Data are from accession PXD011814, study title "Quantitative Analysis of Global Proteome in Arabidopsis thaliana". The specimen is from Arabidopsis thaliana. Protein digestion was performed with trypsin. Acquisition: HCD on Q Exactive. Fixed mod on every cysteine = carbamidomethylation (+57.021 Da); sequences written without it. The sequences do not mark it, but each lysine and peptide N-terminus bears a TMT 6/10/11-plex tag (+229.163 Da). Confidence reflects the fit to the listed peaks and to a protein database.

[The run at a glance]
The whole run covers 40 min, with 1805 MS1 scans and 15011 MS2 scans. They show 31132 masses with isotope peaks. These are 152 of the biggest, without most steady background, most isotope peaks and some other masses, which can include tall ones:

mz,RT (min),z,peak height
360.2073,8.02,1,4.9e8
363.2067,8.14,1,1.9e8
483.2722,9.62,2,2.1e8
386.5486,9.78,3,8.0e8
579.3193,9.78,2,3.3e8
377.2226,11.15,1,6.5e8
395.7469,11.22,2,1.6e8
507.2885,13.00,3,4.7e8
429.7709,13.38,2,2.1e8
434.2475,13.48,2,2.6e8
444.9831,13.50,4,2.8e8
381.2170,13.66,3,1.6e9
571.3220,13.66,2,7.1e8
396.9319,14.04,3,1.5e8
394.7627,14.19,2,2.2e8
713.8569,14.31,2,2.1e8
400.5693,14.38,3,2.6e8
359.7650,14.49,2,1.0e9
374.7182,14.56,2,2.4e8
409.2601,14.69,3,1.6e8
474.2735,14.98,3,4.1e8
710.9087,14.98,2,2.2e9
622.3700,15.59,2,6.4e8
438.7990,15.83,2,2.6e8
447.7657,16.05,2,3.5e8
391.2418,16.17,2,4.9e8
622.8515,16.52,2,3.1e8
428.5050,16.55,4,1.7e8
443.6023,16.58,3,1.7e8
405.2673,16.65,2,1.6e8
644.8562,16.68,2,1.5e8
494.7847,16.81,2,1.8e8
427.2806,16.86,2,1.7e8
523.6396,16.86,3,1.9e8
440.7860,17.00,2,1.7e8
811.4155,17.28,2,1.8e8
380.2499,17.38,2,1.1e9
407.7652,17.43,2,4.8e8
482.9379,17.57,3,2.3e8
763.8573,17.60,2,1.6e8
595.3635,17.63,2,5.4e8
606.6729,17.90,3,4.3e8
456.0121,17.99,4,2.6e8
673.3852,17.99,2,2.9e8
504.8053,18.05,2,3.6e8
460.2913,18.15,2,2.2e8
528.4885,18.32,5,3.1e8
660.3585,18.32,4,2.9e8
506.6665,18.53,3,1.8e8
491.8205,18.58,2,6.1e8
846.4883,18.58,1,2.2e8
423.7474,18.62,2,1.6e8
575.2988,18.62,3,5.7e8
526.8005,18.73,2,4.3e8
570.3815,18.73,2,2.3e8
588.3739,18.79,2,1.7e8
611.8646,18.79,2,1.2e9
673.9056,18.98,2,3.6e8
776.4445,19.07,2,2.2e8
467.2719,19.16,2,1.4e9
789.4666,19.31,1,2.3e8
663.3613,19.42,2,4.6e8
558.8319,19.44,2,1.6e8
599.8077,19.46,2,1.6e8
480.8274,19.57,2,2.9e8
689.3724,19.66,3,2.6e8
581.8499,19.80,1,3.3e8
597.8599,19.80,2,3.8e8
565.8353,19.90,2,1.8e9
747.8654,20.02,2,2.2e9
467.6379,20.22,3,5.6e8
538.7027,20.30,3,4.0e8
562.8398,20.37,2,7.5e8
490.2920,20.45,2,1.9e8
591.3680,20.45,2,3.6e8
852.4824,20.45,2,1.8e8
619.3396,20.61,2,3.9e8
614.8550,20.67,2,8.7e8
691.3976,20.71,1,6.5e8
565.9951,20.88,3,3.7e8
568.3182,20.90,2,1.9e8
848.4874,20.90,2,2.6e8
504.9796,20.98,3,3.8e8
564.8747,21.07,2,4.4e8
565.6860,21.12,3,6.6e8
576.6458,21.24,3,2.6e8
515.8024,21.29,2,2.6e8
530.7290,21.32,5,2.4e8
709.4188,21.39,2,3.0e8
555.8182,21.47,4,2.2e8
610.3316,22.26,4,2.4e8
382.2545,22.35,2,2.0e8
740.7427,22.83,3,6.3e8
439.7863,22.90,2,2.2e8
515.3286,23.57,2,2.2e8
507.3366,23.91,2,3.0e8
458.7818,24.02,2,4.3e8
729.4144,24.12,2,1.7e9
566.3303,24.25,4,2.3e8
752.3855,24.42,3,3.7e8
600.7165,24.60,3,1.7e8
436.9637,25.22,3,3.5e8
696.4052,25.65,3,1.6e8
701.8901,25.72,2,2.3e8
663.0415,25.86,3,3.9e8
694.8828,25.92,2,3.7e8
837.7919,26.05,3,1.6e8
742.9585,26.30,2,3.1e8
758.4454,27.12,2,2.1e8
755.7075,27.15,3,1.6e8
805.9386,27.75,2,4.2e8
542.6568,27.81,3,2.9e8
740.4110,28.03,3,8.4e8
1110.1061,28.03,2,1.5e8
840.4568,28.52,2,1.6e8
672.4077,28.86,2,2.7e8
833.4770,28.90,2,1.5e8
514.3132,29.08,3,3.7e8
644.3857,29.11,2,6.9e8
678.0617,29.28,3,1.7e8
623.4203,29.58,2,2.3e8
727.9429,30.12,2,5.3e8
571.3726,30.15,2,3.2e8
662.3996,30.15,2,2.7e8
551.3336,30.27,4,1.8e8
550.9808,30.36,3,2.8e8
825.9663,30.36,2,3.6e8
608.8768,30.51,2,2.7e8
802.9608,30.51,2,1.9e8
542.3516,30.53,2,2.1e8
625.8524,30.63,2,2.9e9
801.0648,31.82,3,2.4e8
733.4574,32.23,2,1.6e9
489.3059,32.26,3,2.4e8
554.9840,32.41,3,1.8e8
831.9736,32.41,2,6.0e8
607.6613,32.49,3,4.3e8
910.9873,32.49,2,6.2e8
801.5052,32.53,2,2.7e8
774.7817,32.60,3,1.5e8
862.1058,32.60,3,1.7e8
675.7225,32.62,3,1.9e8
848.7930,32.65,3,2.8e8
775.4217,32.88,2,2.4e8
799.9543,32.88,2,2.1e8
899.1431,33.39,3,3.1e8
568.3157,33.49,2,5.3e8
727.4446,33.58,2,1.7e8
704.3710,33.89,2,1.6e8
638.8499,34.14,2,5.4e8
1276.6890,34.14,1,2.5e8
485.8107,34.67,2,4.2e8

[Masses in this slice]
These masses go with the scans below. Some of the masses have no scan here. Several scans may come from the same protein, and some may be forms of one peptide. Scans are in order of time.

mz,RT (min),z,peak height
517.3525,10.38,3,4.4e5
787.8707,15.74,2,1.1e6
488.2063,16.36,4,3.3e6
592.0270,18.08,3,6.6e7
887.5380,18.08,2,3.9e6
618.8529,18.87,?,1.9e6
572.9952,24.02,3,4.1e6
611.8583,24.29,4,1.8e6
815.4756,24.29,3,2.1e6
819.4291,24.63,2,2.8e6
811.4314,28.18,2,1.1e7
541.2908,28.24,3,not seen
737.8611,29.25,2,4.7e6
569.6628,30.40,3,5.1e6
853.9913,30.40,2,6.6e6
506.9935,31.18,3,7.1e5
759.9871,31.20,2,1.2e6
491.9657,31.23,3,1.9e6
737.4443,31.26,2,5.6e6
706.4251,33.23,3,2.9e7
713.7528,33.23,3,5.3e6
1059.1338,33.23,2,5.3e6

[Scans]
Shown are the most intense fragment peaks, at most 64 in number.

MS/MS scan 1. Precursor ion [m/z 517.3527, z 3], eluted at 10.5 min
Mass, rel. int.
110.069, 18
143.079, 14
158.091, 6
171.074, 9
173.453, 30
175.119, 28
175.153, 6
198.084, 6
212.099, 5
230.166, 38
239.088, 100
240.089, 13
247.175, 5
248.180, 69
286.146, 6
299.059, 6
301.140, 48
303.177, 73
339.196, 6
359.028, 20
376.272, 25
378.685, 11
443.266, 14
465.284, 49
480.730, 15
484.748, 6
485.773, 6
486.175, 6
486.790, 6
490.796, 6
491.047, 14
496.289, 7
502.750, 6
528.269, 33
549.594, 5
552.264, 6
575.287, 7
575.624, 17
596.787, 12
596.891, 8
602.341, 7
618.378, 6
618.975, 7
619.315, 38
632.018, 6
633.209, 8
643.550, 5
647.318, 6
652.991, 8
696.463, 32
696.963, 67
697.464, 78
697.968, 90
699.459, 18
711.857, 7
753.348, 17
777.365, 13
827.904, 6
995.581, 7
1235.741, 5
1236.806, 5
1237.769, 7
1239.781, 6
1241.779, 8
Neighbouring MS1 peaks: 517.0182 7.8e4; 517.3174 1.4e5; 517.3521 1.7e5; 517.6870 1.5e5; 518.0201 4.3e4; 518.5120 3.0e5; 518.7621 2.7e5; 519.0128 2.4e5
Best hit: unknown

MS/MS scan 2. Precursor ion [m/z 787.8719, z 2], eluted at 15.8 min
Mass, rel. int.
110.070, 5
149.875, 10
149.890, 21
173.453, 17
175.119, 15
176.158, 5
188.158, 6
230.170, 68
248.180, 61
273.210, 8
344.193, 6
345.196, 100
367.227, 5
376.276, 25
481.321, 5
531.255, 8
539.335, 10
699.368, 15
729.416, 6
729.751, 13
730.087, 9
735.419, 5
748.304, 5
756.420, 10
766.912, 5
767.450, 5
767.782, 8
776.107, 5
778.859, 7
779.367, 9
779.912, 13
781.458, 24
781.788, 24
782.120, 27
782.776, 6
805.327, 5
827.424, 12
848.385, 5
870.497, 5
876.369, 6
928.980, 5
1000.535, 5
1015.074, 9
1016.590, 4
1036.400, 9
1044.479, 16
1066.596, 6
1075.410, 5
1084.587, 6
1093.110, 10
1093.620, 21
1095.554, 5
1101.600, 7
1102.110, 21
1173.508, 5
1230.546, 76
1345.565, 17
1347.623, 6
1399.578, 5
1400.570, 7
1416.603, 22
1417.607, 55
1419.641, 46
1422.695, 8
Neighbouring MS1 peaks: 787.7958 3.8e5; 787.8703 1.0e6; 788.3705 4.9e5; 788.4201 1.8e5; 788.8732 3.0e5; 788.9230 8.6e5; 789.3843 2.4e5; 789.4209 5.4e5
Best hit: N(deam)GEGCGACYK - firm
Fragment assignments: 345.196 = b1 | 1230.546 = y9 | 230.170 = tag ion | 376.276 = y1 | 1044.479 = y7 | 699.368 = y3 | 827.424 = y5 | 539.335 = y2 | 779.367 = precursor-NH3++ | 1036.400 = b8 | 531.255 = b3 | 778.859 = precursor-H2O++ | 876.369 = b7 | 748.304 = b5 | 805.327 = b6 | 1173.508 = y8

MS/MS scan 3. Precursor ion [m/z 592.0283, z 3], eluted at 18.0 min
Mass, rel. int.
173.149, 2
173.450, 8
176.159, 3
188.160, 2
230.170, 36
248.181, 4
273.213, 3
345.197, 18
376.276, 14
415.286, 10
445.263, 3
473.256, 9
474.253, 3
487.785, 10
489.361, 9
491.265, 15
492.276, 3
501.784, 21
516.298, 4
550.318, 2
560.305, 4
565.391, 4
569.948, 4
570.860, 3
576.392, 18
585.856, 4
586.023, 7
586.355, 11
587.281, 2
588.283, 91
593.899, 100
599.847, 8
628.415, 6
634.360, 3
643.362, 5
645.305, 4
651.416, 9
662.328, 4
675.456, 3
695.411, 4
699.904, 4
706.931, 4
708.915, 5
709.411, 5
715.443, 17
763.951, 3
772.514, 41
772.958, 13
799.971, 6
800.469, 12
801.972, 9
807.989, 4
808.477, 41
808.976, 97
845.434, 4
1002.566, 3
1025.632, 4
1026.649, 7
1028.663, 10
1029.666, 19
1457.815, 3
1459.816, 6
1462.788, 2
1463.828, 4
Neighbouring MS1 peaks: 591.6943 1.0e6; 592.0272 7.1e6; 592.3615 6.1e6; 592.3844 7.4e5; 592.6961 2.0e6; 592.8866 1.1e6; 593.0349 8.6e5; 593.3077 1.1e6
Best hit: DQN(deam)GKPVSLK - firm
Fragment assignments: 593.899 = y7++ | 588.283 = b3 | 772.514 = y5 | 230.170 = tag ion | 501.784 = b5++ | 345.197 = b1 | 576.392 = y3 | 715.443 = y9++ | 376.276 = y1 | 586.355 = precursor-NH3+++ | 415.286 = internal GK | 489.361 = y2 | 651.416 = y8++ | 473.256 = b2 | 599.847 = b7++ | 586.023 = precursor-H2O+++ | 643.362 = b8++ | 699.904 = b9++ | 706.931 = y9-NH3++ | 645.305 = b4 | 565.391 = y6++ | 675.456 = y4 | 445.263 = a2 | 634.360 = b8-H2O++ | 1002.566 = b5

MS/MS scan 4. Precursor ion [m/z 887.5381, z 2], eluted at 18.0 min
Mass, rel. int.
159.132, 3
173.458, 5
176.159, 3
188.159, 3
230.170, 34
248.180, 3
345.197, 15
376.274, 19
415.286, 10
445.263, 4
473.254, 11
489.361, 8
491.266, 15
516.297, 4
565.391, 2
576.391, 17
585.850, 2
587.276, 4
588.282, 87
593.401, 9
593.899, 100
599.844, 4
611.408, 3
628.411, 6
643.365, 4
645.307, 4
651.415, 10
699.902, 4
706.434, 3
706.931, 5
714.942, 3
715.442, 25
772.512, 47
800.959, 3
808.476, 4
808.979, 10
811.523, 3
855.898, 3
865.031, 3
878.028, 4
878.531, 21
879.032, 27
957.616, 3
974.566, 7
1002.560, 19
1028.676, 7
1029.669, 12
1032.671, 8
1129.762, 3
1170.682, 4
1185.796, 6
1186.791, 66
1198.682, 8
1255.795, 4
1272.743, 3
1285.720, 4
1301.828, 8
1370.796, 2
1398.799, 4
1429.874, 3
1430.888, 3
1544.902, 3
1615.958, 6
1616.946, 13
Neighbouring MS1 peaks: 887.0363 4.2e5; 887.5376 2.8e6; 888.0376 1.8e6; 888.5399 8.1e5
Same neutral mass as scan 3, at another charge and at about the same time. The peaks in common include scan 3's y1, y2, y3, y5, y6++, y7++, y8++ and y9++.
Best hit: DQN(deam)GKPVSLK - firm
Fragment assignments: 593.899 = y7++ | 588.282 = b3 | 1186.791 = y7 | 772.512 = y5 | 230.170 = tag ion | 879.032 = precursor-H2O++ isotope | 715.442 = y9++ | 878.531 = precursor-H2O++ | 1002.560 = b5 | 376.274 = y1 | 576.391 = y3 | 345.197 = b1 | 473.254 = b2 | 415.286 = internal GK | 651.415 = y8++ | 489.361 = y2 | 1301.828 = y8 | 1198.682 = b7 | 974.566 = a5 | 706.931 = y9-NH3++ | 599.844 = b7++ | 1398.799 = b9 | 445.263 = a2 | 1285.720 = b8 | 1170.682 = a7 | 699.902 = b9++ | 645.307 = b4 | 643.365 = b8++ | 1430.888 = y9 isotope | 1429.874 = y9 | 1129.762 = y6 | 611.408 = internal GKPV | 706.434 = y9-H2O++ | 565.391 = y6++ | 1370.796 = a9

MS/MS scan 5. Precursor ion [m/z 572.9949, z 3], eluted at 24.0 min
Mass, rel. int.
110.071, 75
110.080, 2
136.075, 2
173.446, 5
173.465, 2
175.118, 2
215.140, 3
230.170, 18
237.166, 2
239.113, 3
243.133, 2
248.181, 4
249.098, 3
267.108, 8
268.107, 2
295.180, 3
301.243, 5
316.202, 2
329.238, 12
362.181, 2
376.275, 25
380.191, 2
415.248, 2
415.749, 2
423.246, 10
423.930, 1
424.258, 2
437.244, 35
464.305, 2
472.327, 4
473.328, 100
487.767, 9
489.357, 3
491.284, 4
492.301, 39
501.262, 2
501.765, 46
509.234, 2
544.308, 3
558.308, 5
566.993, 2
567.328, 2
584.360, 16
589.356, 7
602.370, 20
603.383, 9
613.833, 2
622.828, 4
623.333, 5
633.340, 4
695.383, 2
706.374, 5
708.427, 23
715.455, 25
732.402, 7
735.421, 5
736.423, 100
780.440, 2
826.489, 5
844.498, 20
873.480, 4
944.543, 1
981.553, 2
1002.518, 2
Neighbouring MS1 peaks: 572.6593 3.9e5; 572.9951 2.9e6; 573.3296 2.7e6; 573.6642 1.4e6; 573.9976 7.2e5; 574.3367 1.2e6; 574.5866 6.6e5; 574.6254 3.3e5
Best hit: VYPFHEIEPK - firm
Fragment assignments: 473.328 = y2 | 736.423 = b4 | 110.071 = H immonium | 501.765 = b6++ | 492.301 = b2 | 437.244 = b5++ | 715.455 = y4 | 376.275 = y1 | 708.427 = a4 | 844.498 = y5 | 602.370 = y3 | 230.170 = tag ion | 584.360 = y3-H2O | 329.238 = b1 | 267.108 = internal HE | 589.356 = b3 | 826.489 = y5-H2O | 558.308 = b7++ | 301.243 = a1 | 623.333 = b8++ isotope | 491.284 = y6++ | 622.828 = b8++ | 873.480 = b5 | 239.113 = internal HE-CO | 215.140 = internal EI-CO | 249.098 = internal HE-H2O | 1002.518 = b6 | 380.191 = internal HEI | 509.234 = internal HEIE | 464.305 = a2 | 567.328 = precursor-H2O+++ isotope | 981.553 = y6 | 136.075 = Y immonium | 362.181 = internal HEI-H2O | 237.166 = y2++ | 243.133 = internal EI | 566.993 = precursor-H2O+++

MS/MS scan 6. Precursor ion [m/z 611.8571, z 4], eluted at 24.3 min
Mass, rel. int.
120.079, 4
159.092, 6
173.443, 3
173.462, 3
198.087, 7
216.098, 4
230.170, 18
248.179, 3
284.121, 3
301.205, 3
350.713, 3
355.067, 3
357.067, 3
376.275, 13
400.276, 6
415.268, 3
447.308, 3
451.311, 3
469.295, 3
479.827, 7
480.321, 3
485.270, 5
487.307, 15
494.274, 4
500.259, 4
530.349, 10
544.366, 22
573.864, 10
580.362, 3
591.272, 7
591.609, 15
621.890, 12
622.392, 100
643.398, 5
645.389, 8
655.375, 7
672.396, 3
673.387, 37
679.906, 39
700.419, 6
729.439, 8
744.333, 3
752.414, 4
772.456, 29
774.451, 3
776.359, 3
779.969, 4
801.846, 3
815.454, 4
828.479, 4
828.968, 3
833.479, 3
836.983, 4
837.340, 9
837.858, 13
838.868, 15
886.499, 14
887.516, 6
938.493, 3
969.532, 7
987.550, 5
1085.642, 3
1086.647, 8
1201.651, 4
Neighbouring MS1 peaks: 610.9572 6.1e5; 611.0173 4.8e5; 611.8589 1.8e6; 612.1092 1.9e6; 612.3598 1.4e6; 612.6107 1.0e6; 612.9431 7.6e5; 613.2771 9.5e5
Best hit: AVSWVNTVDPSTGKPAK - firm
Fragment assignments: 622.392 = y8++ | 679.906 = y9++ | 673.387 = b4 | 772.456 = b5 | 544.366 = y3 | 230.170 = tag ion | 487.307 = b3 | 886.499 = b6 | 376.275 = y1 | 573.864 = y7++ | 530.349 = y6++ | 645.389 = a4 | 729.439 = y10++ | 479.827 = y5++ | 969.532 = b7-H2O | 198.087 = internal NT-H2O | 655.375 = b4-H2O | 400.276 = b2 | 700.419 = internal PSTGK | 159.092 = W immonium | 987.550 = b7 | 216.098 = internal NT | 779.969 = y11++ | 1201.651 = b9 | 828.479 = y12-NH3++ | 836.983 = y12++ | 447.308 = y2 | 451.311 = y4++ | 301.205 = b1 | 469.295 = b3-H2O | 415.268 = y8+++

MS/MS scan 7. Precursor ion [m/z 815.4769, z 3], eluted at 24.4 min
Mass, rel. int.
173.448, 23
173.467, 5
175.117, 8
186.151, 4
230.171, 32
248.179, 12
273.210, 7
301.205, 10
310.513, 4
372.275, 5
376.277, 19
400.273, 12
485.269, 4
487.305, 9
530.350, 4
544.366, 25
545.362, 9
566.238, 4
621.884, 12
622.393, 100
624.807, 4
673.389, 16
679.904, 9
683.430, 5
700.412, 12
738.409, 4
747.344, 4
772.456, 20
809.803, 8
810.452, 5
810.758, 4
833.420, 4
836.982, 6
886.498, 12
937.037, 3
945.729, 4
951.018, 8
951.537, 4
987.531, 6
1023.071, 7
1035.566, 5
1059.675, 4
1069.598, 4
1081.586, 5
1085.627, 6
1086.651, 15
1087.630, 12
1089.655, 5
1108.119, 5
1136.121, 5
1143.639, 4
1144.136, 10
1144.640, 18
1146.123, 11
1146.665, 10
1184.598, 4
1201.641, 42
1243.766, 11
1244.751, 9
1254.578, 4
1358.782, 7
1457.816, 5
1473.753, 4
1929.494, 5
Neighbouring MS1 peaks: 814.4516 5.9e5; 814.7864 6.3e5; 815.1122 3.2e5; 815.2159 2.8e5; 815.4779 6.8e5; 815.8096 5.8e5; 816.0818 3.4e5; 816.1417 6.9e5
Same neutral mass as scan 6, in a different charge state and at about the same time. The peaks in common include that scan's b7, b9, y1, y3, y6++, y8++, y9++ and y12++.
Best hit: AVSWVNTVDPSTGKPAK - firm
Fragment assignments: 622.393 = y8++ | 1201.641 = b9 | 230.171 = tag ion | 544.366 = y3 | 772.456 = b5 | 376.277 = y1 | 673.389 = b4 | 700.412 = internal PSTGK | 886.498 = b6 | 400.273 = b2 | 1243.766 = y8 | 301.205 = b1 | 487.305 = b3 | 679.904 = y9++ | 809.803 = precursor-NH3+++ | 951.018 = b14++ | 1023.071 = y15++ | 273.210 = a1 | 1358.782 = y9 | 836.982 = y12++ | 987.531 = b7 | 372.275 = a2 | 530.350 = y6++ | 1069.598 = b8-NH3 | 1059.675 = y6 | 1184.598 = b9-NH3

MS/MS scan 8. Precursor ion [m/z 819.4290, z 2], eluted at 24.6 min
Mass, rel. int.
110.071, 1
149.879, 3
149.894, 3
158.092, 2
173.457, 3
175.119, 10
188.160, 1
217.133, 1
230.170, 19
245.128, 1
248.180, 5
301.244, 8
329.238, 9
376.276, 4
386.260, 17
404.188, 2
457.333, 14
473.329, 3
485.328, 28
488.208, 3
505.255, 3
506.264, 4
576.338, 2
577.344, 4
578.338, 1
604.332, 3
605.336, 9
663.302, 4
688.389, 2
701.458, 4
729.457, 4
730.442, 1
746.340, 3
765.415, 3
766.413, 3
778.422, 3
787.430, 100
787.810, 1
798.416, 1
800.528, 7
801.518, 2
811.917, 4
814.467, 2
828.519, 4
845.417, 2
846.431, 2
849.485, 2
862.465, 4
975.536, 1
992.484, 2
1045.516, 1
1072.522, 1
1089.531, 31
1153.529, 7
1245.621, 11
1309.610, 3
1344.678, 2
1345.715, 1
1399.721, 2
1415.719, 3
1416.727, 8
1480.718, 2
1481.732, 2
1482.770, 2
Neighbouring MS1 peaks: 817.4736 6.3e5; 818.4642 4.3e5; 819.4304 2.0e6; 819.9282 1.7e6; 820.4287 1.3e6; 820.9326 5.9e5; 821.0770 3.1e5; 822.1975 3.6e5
Best hit: VGVPFVM(ox)GTTGGDR - firm
Fragment assignments: 787.430 = precursor-CH4SO++ | 1089.531 = y11-CH4SO | 485.328 = b3 | 230.170 = tag ion | 386.260 = b2 | 457.333 = a3 | 1245.621 = y13-CH4SO | 175.119 = y1 | 329.238 = b1 | 301.244 = a1 | 1153.529 = y11 | 828.519 = b6 | 663.302 = y7 | 488.208 = y5-NH3 | 746.340 = y8-CH4SO | 1309.610 = y13 | 404.188 = y4 | 992.484 = y10-CH4SO | 158.092 = y1-NH3

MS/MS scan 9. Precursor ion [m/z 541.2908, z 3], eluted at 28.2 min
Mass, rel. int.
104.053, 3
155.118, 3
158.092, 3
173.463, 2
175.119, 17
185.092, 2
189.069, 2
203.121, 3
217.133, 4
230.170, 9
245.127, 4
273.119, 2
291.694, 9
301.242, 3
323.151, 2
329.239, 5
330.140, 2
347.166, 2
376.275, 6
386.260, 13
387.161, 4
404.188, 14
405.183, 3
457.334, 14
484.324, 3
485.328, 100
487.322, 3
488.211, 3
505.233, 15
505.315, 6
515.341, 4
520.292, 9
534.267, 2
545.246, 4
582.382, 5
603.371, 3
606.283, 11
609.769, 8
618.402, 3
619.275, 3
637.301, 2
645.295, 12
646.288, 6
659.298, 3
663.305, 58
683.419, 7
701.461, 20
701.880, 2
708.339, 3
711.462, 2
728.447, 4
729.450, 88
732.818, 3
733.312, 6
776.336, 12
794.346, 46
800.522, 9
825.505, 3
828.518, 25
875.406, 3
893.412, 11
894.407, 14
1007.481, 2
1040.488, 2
Relative to scan 8, this peptide measures about 15.99 Da lighter. Recurring here: scan 8's b1, b2, b3, b6, y1, y4 and y7.
Best hit: VGVPFVMGTTGGDR - firm
Fragment assignments: 485.328 = b3 | 729.450 = b5 | 663.305 = y7 | 794.346 = y8 | 828.518 = b6 | 175.119 = y1 | 505.233 = y5 | 457.334 = a3 | 404.188 = y4 | 386.260 = b2 | 776.336 = y8-H2O | 645.295 = y7-H2O | 893.412 = y9 | 606.283 = y6 | 800.522 = a6 | 230.170 = tag ion | 582.382 = b4 | 329.239 = b1 | 387.161 = y4-NH3 | 217.133 = internal PF-CO | 245.127 = internal PF | 158.092 = y1-NH3 | 875.406 = y9-H2O | 104.053 = M immonium | 488.211 = y5-NH3 | 301.242 = a1 | 347.166 = y3 | 323.151 = y7-H2O++ | 330.140 = y3-NH3 | 189.069 = internal MG | 273.119 = y2-NH3 | 1040.488 = y10

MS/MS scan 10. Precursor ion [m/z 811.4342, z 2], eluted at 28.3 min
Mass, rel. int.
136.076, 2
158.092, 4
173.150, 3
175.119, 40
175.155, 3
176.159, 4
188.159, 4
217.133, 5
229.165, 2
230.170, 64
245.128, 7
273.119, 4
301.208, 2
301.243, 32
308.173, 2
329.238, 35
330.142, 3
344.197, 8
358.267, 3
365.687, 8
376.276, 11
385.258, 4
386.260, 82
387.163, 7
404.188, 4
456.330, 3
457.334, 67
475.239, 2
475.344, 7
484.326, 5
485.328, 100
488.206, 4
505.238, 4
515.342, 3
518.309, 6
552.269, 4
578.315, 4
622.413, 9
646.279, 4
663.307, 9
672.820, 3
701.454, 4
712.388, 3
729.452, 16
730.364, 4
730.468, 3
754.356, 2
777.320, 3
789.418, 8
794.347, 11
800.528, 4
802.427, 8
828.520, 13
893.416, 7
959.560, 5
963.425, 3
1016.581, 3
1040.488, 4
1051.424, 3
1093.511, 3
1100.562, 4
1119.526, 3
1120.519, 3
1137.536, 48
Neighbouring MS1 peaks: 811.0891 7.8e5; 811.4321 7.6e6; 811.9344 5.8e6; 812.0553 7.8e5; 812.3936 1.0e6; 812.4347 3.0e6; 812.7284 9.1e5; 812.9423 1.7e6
The same neutral mass as scan 9, in a different charge state and at about the same time. The peaks in common include scan 9's b6, y1, y4, y5, y7, y8, y9 and y10.
Best hit: VGVPFVMGTTGGDR - firm
Fragment assignments: 485.328 = b3 | 386.260 = b2 | 457.334 = a3 | 230.170 = tag ion | 1137.536 = y11 | 175.119 = y1 | 329.238 = b1 | 301.243 = a1 | 729.452 = b5 | 828.520 = b6 | 794.347 = y8 | 663.307 = y7 | 802.427 = precursor-H2O++ | 344.197 = internal VPF | 245.128 = internal PF | 893.416 = y9 | 387.163 = y4-NH3 | 959.560 = b7 | 217.133 = internal PF-CO | 158.092 = y1-NH3 | 404.188 = y4 | 1040.488 = y10 | 488.206 = y5-NH3 | 505.238 = y5 | 800.528 = a6 | 701.454 = a5 | 646.279 = y7-NH3 | 273.119 = y2-NH3 | 1120.519 = y11-NH3 | 330.142 = y3-NH3 | 1119.526 = y11-H2O | 1016.581 = b8 | 777.320 = y8-NH3 | 358.267 = a2 | 475.239 = internal PFVM

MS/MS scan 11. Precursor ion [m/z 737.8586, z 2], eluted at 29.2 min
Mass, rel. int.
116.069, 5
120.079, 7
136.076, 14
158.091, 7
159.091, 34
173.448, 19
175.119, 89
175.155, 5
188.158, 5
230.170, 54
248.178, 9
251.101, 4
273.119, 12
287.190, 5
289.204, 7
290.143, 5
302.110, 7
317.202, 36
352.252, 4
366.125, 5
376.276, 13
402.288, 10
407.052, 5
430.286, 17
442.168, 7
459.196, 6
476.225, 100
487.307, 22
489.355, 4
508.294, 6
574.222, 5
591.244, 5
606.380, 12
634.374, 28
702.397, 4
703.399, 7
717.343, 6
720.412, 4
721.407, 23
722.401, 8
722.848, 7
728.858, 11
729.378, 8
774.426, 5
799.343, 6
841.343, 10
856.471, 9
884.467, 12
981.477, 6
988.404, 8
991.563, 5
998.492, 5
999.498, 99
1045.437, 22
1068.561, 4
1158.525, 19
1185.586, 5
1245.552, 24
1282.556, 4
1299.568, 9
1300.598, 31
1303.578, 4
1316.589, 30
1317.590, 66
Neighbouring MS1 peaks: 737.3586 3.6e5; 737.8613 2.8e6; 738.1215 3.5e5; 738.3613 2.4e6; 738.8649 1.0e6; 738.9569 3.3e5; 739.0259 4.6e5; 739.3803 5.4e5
Best hit: SLGFSYDWDR - firm
Fragment assignments: 476.225 = y3 | 999.498 = b7 | 175.119 = y1 | 230.170 = tag ion | 317.202 = b1 | 159.091 = W immonium | 1300.598 = b9 | 634.374 = b4 | 721.407 = b5 | 1045.437 = y8 | 487.307 = b3 | 1158.525 = y9 | 430.286 = b2 | 136.076 = Y immonium | 273.119 = y2-NH3 | 606.380 = a4 | 884.467 = b6 | 728.858 = precursor-H2O++ | 841.343 = y6 | 402.288 = a2 | 856.471 = a6 | 988.404 = y7 | 158.091 = y1-NH3 | 120.079 = F immonium | 289.204 = a1 | 703.399 = b5-H2O | 302.110 = internal DW | 459.196 = y3-NH3 | 981.477 = b7-H2O | 574.222 = y4-NH3 | 591.244 = y4 | 1185.586 = b8 | 290.143 = y2 | 251.101 = internal SY

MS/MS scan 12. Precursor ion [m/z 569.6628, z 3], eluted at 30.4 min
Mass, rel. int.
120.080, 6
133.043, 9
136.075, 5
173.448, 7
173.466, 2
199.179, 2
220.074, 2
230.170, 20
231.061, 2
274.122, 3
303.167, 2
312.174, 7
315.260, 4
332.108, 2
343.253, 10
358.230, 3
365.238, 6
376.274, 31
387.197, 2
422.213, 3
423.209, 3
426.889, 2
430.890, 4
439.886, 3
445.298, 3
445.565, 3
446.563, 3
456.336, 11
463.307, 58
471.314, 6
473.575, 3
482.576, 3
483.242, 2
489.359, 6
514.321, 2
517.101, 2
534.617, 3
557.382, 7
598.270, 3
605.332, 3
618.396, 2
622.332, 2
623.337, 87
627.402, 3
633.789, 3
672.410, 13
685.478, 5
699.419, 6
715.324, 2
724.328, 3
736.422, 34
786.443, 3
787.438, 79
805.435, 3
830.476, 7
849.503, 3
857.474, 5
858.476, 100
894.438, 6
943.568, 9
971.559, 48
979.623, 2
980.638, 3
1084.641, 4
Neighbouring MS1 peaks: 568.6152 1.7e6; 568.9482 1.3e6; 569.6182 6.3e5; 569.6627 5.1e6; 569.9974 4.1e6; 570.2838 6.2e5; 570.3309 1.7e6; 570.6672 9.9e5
Best hit: LLTDDALLCSK - firm
Fragment assignments: 858.476 = b6 | 623.337 = y3 | 787.438 = b5 | 463.307 = y2 | 971.559 = b7 | 736.422 = y4 | 376.274 = y1 | 230.170 = tag ion | 672.410 = b4 | 456.336 = b2 | 343.253 = b1 | 133.043 = C(cam) immonium | 943.568 = a7 | 830.476 = a6 | 557.382 = b3 | 312.174 = y3++ | 315.260 = a1 | 1084.641 = b8 | 605.332 = y3-H2O | 849.503 = y5 | 274.122 = internal LC | 445.298 = y2-H2O | 303.167 = y3-H2O++ | 332.108 = internal TDD | 231.061 = internal DD

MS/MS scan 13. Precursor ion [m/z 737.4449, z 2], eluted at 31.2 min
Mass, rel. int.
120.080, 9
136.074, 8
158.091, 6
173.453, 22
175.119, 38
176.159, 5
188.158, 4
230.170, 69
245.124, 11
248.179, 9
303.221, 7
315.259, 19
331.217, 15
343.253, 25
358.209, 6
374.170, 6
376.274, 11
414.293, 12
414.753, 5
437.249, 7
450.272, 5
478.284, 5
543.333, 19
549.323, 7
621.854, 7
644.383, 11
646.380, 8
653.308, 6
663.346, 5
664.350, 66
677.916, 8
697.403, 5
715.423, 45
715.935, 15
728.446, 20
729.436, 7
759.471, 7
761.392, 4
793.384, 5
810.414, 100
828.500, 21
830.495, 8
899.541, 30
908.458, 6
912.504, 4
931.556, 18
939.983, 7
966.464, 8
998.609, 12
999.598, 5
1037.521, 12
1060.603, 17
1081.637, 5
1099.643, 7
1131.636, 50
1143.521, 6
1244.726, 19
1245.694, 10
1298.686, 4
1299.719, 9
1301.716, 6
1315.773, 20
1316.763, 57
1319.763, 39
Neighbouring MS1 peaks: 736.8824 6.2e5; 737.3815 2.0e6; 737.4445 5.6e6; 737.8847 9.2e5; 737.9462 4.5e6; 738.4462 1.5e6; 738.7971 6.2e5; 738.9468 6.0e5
Best hit: LAETAIAVTLSR - firm
Fragment assignments: 230.170 = tag ion | 1131.636 = y11 | 715.423 = b5 | 175.119 = y1 | 899.541 = b7 | 343.253 = b1 | 828.500 = b6 | 728.446 = precursor-H2O++ | 543.333 = b3 | 315.259 = a1 | 931.556 = y9 | 1060.603 = y10 | 414.293 = b2 | 998.609 = b8 | 644.383 = b4 | 245.124 = y2-NH3 | 646.380 = y6 | 1099.643 = b9 | 759.471 = y7 | 358.209 = y3-NH3 | 158.091 = y1-NH3 | 1081.637 = b9-H2O | 697.403 = b5-H2O
Probably co-isolated: TFADPFEVYR, 2+, precursor 737.38. Ions: 437.249 = y3 | 478.284 = b2 | 549.323 = b3 | 664.350 = b4 | 810.414 = y6

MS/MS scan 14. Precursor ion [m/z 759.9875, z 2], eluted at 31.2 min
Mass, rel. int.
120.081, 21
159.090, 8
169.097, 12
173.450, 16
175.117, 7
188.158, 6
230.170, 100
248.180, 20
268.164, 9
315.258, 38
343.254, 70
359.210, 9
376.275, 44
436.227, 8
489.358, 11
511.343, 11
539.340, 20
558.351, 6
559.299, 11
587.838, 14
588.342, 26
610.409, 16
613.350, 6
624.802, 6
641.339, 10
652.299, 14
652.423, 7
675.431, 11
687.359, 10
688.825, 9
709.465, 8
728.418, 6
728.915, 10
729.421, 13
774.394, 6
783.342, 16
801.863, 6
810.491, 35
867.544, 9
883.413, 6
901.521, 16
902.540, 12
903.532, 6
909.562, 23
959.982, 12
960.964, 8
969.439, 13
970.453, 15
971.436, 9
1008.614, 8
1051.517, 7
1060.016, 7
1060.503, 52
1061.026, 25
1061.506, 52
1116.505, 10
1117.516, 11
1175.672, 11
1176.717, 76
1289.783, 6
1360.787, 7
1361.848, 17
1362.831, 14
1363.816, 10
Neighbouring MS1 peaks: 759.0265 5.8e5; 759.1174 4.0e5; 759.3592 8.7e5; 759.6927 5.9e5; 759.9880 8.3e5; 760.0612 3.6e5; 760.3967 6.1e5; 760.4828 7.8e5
Best hit: LPAVVGTLYK - firm
Fragment assignments: 230.170 = tag ion | 1176.717 = y9 | 343.254 = b1 | 376.275 = y1 | 315.258 = a1 | 810.491 = y5 | 909.562 = y6 | 539.340 = y2 | 610.409 = b4 | 511.343 = b3 | 268.164 = internal PAV | 867.544 = b7 | 1008.614 = y7 | 652.423 = y3
Probably co-isolated: SNQQSGGGDVFSVMSEGFGR, 3+, precursor 759.03. Ions: 175.117 = y1 | 436.227 = y4 | 559.299 = b3 | 687.359 = b4 | 774.394 = b5 | 783.342 = y7 | 969.439 = y9 | 1116.505 = y10

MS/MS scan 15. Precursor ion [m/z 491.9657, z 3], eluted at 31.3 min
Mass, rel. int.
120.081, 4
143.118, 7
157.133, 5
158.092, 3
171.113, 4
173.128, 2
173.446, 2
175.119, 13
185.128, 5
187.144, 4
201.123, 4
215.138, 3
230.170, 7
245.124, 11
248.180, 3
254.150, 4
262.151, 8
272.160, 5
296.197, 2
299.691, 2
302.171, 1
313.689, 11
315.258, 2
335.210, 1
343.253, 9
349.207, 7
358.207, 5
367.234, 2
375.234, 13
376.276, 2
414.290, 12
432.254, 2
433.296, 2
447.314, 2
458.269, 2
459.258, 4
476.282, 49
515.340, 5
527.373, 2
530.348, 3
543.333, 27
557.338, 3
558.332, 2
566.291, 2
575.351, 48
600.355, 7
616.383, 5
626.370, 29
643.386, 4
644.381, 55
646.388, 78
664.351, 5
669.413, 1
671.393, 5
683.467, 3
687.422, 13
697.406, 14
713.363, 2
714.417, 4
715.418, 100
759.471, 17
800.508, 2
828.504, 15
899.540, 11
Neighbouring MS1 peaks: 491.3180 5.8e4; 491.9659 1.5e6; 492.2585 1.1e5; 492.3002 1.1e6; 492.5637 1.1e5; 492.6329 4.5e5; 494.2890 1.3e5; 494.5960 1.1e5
The same neutral mass as scan 13, in a different charge state and at about the same time. Shared peaks include that scan's b3, b4, b5, b6, b7, y1, y6 and y7.
Best hit: LAETAIAVTLSR - firm
Fragment assignments: 715.418 = b5 | 646.388 = y6 | 644.381 = b4 | 476.282 = y4 | 575.351 = y5 | 626.370 = b4-H2O | 543.333 = b3 | 759.471 = y7 | 828.504 = b6 | 697.406 = b5-H2O | 175.119 = y1 | 375.234 = y3 | 687.422 = a5 | 414.290 = b2 | 245.124 = y2-NH3 | 899.540 = b7 | 343.253 = b1 | 262.151 = y2 | 230.170 = tag ion | 143.118 = internal AV-CO | 358.207 = y3-NH3 | 157.133 = internal AI-CO | 185.128 = internal AI | 272.160 = internal AVT | 616.383 = a4 | 515.340 = a3 | 187.144 = internal TL-CO | 171.113 = internal AV | 201.123 = internal VT | 254.150 = internal AVT-H2O | 459.258 = y4-NH3 | 158.092 = y1-NH3 | 557.338 = y5-H2O | 215.138 = internal TL | 800.508 = a6 | 458.269 = y4-H2O | 315.258 = a1 | 173.128 = internal VT-CO | 302.171 = internal TLS

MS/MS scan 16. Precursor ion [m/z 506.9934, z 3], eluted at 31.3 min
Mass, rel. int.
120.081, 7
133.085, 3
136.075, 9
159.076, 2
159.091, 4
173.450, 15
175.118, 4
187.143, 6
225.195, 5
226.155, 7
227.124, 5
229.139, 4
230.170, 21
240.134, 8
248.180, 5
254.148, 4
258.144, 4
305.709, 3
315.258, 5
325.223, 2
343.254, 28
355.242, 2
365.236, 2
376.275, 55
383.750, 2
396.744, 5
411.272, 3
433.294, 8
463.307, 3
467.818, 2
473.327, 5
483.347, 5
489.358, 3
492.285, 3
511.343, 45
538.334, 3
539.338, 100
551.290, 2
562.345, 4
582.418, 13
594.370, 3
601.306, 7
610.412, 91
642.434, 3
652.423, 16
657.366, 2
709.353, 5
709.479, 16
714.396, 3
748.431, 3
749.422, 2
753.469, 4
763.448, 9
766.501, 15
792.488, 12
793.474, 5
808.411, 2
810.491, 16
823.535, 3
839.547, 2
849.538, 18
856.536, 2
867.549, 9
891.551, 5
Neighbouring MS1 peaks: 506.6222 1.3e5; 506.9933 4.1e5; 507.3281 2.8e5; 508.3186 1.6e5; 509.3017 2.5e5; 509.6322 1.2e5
The same neutral mass as scan 14, in a different charge state and at about the same time. Shared peaks include scan 14's b1, b3, b4, b7, y1, y2, y3 and y5.
Best hit: LPAVVGTLYK - firm
Fragment assignments: 539.338 = y2 | 610.412 = b4 | 376.275 = y1 | 511.343 = b3 | 343.254 = b1 | 230.170 = tag ion | 849.538 = b7-H2O | 709.479 = b5 | 652.423 = y3 | 810.491 = y5 | 766.501 = b6 | 582.418 = a4 | 792.488 = y5-H2O | 867.549 = b7 | 136.075 = Y immonium | 240.134 = internal VGT-H2O | 396.744 = y5-H2O++ | 315.258 = a1 | 483.347 = a3 | 891.551 = y6-H2O | 258.144 = internal VGT | 753.469 = y4 | 159.076 = internal GT

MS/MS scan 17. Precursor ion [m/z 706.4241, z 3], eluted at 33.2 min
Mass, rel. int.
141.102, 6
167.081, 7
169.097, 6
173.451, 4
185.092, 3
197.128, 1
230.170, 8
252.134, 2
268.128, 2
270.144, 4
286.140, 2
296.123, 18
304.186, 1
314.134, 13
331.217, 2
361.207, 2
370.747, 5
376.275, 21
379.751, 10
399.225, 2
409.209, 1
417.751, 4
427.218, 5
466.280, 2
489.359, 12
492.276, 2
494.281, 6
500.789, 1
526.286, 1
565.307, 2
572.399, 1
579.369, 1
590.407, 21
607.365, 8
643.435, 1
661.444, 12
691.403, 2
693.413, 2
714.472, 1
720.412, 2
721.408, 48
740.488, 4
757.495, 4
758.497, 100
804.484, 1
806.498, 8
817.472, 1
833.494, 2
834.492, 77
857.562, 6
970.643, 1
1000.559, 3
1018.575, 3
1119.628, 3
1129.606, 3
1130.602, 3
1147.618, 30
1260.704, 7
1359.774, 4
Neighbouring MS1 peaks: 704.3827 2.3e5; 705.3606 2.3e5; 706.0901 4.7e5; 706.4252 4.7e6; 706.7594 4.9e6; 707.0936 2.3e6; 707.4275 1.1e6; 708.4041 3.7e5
Best hit: TYLNLPSEIVPATLK - firm
Fragment assignments: 758.497 = y5 | 834.492 = b5 | 721.408 = b4 | 1147.618 = b8 | 376.275 = y1 | 590.407 = y3 | 296.123 = internal PSE-H2O | 314.134 = internal PSE | 661.444 = y4 | 489.359 = y2 | 379.751 = y5++ | 806.498 = a5 | 607.365 = b3 | 230.170 = tag ion | 1260.704 = b9 | 167.081 = internal PS-H2O | 857.562 = y6 | 169.097 = internal PA | 494.281 = b2 | 141.102 = internal PA-CO | 370.747 = y5-H2O++ | 427.218 = internal LPSE | 740.488 = y5-H2O | 270.144 = internal PAT | 1359.774 = b10 | 1119.628 = a8 | 1130.602 = b8-NH3 | 1018.575 = b7 | 185.092 = internal PS | 1000.559 = b7-H2O | 1129.606 = b8-H2O | 252.134 = internal PAT-H2O | 693.413 = a4 | 331.217 = b1 | 526.286 = internal PSEIV | 817.472 = b5-NH3 | 197.128 = internal VP | 643.435 = y4-H2O | 579.369 = a3 | 572.399 = y3-H2O | 970.643 = y7

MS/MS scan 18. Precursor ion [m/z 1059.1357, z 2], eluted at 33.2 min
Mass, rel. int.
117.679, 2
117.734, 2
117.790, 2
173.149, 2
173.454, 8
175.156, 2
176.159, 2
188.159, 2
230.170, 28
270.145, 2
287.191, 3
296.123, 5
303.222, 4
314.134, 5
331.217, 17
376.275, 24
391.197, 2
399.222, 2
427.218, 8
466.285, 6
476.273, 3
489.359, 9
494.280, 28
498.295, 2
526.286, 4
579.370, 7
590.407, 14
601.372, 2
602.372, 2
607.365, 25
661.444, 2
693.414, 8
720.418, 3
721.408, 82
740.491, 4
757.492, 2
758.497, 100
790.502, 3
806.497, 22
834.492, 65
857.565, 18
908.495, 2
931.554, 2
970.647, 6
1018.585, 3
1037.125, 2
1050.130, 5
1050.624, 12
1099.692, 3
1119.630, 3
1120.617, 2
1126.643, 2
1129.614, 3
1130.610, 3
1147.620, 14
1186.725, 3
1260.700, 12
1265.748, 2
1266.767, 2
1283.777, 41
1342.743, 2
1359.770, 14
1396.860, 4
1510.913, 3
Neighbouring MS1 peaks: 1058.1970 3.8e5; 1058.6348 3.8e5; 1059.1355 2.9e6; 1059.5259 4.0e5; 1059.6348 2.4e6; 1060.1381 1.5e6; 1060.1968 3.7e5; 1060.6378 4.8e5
The same neutral mass as scan 17, in a different charge state and at about the same time. Shared peaks include scan 17's b10, y1, y2, y3, y4, y5, y6 and y7.
Best hit: TYLNLPSEIVPATLK - firm
Fragment assignments: 758.497 = y5 | 721.408 = b4 | 834.492 = b5 | 1283.777 = y10 | 494.280 = b2 | 230.170 = tag ion | 607.365 = b3 | 376.275 = y1 | 806.497 = a5 | 857.565 = y6 | 331.217 = b1 | 1359.770 = b10 | 1147.620 = b8 | 590.407 = y3 | 1260.700 = b9 | 1050.624 = precursor-NH3++ | 489.359 = y2 | 693.414 = a4 | 427.218 = internal LPSE | 579.370 = a3 | 970.647 = y7 | 466.285 = a2 | 314.134 = internal PSE | 1050.130 = precursor-H2O++ | 296.123 = internal PSE-H2O | 526.286 = internal PSEIV | 740.491 = y5-H2O | 303.222 = a1 | 1396.860 = y11 | 476.273 = b2-H2O | 1186.725 = y9 | 1018.585 = b7 | 1130.610 = b8-H2O isotope | 1510.913 = y12 | 1129.614 = b8-H2O | 1119.630 = a8 | 1099.692 = y8 | 270.145 = internal PAT | 1342.743 = b10-NH3 | 391.197 = internal YLN | 661.444 = y4

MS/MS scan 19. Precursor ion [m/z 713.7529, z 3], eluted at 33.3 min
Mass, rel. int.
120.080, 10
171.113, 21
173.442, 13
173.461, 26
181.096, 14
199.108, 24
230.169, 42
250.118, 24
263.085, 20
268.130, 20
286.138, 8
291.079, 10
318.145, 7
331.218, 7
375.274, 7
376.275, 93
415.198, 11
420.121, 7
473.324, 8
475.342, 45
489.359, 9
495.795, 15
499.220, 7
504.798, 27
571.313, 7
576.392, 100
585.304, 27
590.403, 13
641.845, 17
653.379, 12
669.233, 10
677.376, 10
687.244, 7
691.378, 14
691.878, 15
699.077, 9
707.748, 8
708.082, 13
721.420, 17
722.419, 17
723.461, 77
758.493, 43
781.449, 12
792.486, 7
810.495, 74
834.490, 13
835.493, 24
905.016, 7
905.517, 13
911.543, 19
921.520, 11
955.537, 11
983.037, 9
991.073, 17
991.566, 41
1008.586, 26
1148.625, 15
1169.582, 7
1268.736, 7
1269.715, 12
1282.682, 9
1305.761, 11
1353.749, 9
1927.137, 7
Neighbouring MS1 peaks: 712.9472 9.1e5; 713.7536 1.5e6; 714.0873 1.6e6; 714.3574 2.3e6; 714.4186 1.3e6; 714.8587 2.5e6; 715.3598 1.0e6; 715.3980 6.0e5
Compared with scan 18, this peptide measures about 21.98 Da heavier. The peaks in common include that scan's b1, b4, b5, y1, y2, y3 and y5. Moved by the same mass: scan 18's b8 to 1169.582, b9 to 1282.682, y10 to 1305.761.
Best hit: TYLNLPSEIVPATLK and a sodium ion in place of a proton (+21.982 Da), position not fixed by the fragments - good
Fragment assignments: 376.275 = y1 | 758.493 = y5 | 230.169 = tag ion | 721.420 = b4 | 905.517 = y14++ isotope | 834.490 = b5 | 708.082 = precursor-NH3+++ | 590.403 = y3 | 653.379 = y10++ | 1305.761 = y10 | 489.359 = y2 | 1282.682 = b9 | 707.748 = precursor-H2O+++ | 331.218 = b1 | 905.016 = y14++ | 1169.582 = b8

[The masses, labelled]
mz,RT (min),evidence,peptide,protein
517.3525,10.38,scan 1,unknown,-
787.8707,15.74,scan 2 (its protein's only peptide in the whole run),N(deam)GEGCGACYK,EXPB3 (rests on one peptide)
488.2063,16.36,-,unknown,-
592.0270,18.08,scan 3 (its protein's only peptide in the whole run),DQN(deam)GKPVSLK,PRXQ (rests on one peptide)
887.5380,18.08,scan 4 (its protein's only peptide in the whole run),DQN(deam)GKPVSLK,PRXQ (rests on one peptide)
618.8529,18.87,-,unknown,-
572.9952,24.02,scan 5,VYPFHEIEPK,EMB2369
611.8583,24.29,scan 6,AVSWVNTVDPSTGKPAK,EMB2369
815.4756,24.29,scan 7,AVSWVNTVDPSTGKPAK,EMB2369
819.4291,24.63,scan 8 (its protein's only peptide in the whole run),VGVPFVM(ox)GTTGGDR,DAPB1 (or a close relative) (rests on one peptide)
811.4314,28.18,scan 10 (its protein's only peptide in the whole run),VGVPFVMGTTGGDR,DAPB1 (or a close relative) (rests on one peptide)
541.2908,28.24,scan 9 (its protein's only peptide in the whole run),VGVPFVMGTTGGDR,DAPB1 (or a close relative) (rests on one peptide)
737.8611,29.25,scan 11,SLGFSYDWDR,EMB2369
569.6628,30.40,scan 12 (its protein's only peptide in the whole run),LLTDDALLCSK,HISN2 (rests on one peptide)
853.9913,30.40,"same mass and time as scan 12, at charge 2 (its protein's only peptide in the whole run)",LLTDDALLCSK,HISN2 (rests on one peptide)
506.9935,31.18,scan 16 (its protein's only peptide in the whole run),LPAVVGTLYK,DSP4 (rests on one peptide)
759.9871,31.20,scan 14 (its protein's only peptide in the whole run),LPAVVGTLYK,DSP4 (rests on one peptide)
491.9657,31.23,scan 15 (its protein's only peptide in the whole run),LAETAIAVTLSR,Ripening-related protein-like (Q8L8T0) (rests on one peptide)
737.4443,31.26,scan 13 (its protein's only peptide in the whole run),LAETAIAVTLSR,Ripening-related protein-like (Q8L8T0) (rests on one peptide)
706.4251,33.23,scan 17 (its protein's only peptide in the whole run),TYLNLPSEIVPATLK,RPS10B (rests on one peptide)
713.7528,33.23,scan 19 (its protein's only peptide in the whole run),"TYLNLPSEIVPATLK and a sodium ion in place of a proton (+21.982 Da), position not fixed by the fragments",RPS10B (rests on one peptide)
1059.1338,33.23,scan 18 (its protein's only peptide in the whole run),TYLNLPSEIVPATLK,RPS10B (rests on one peptide)

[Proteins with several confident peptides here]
- Scans 5, 6, 7 and 11: 3 peptides of Leucine--tRNA ligase, chloroplastic/mitochondrial (EMB2369, Q9XEA0). These scans cover residues 84-93, 197-206 and 568-584 of its 973 residues.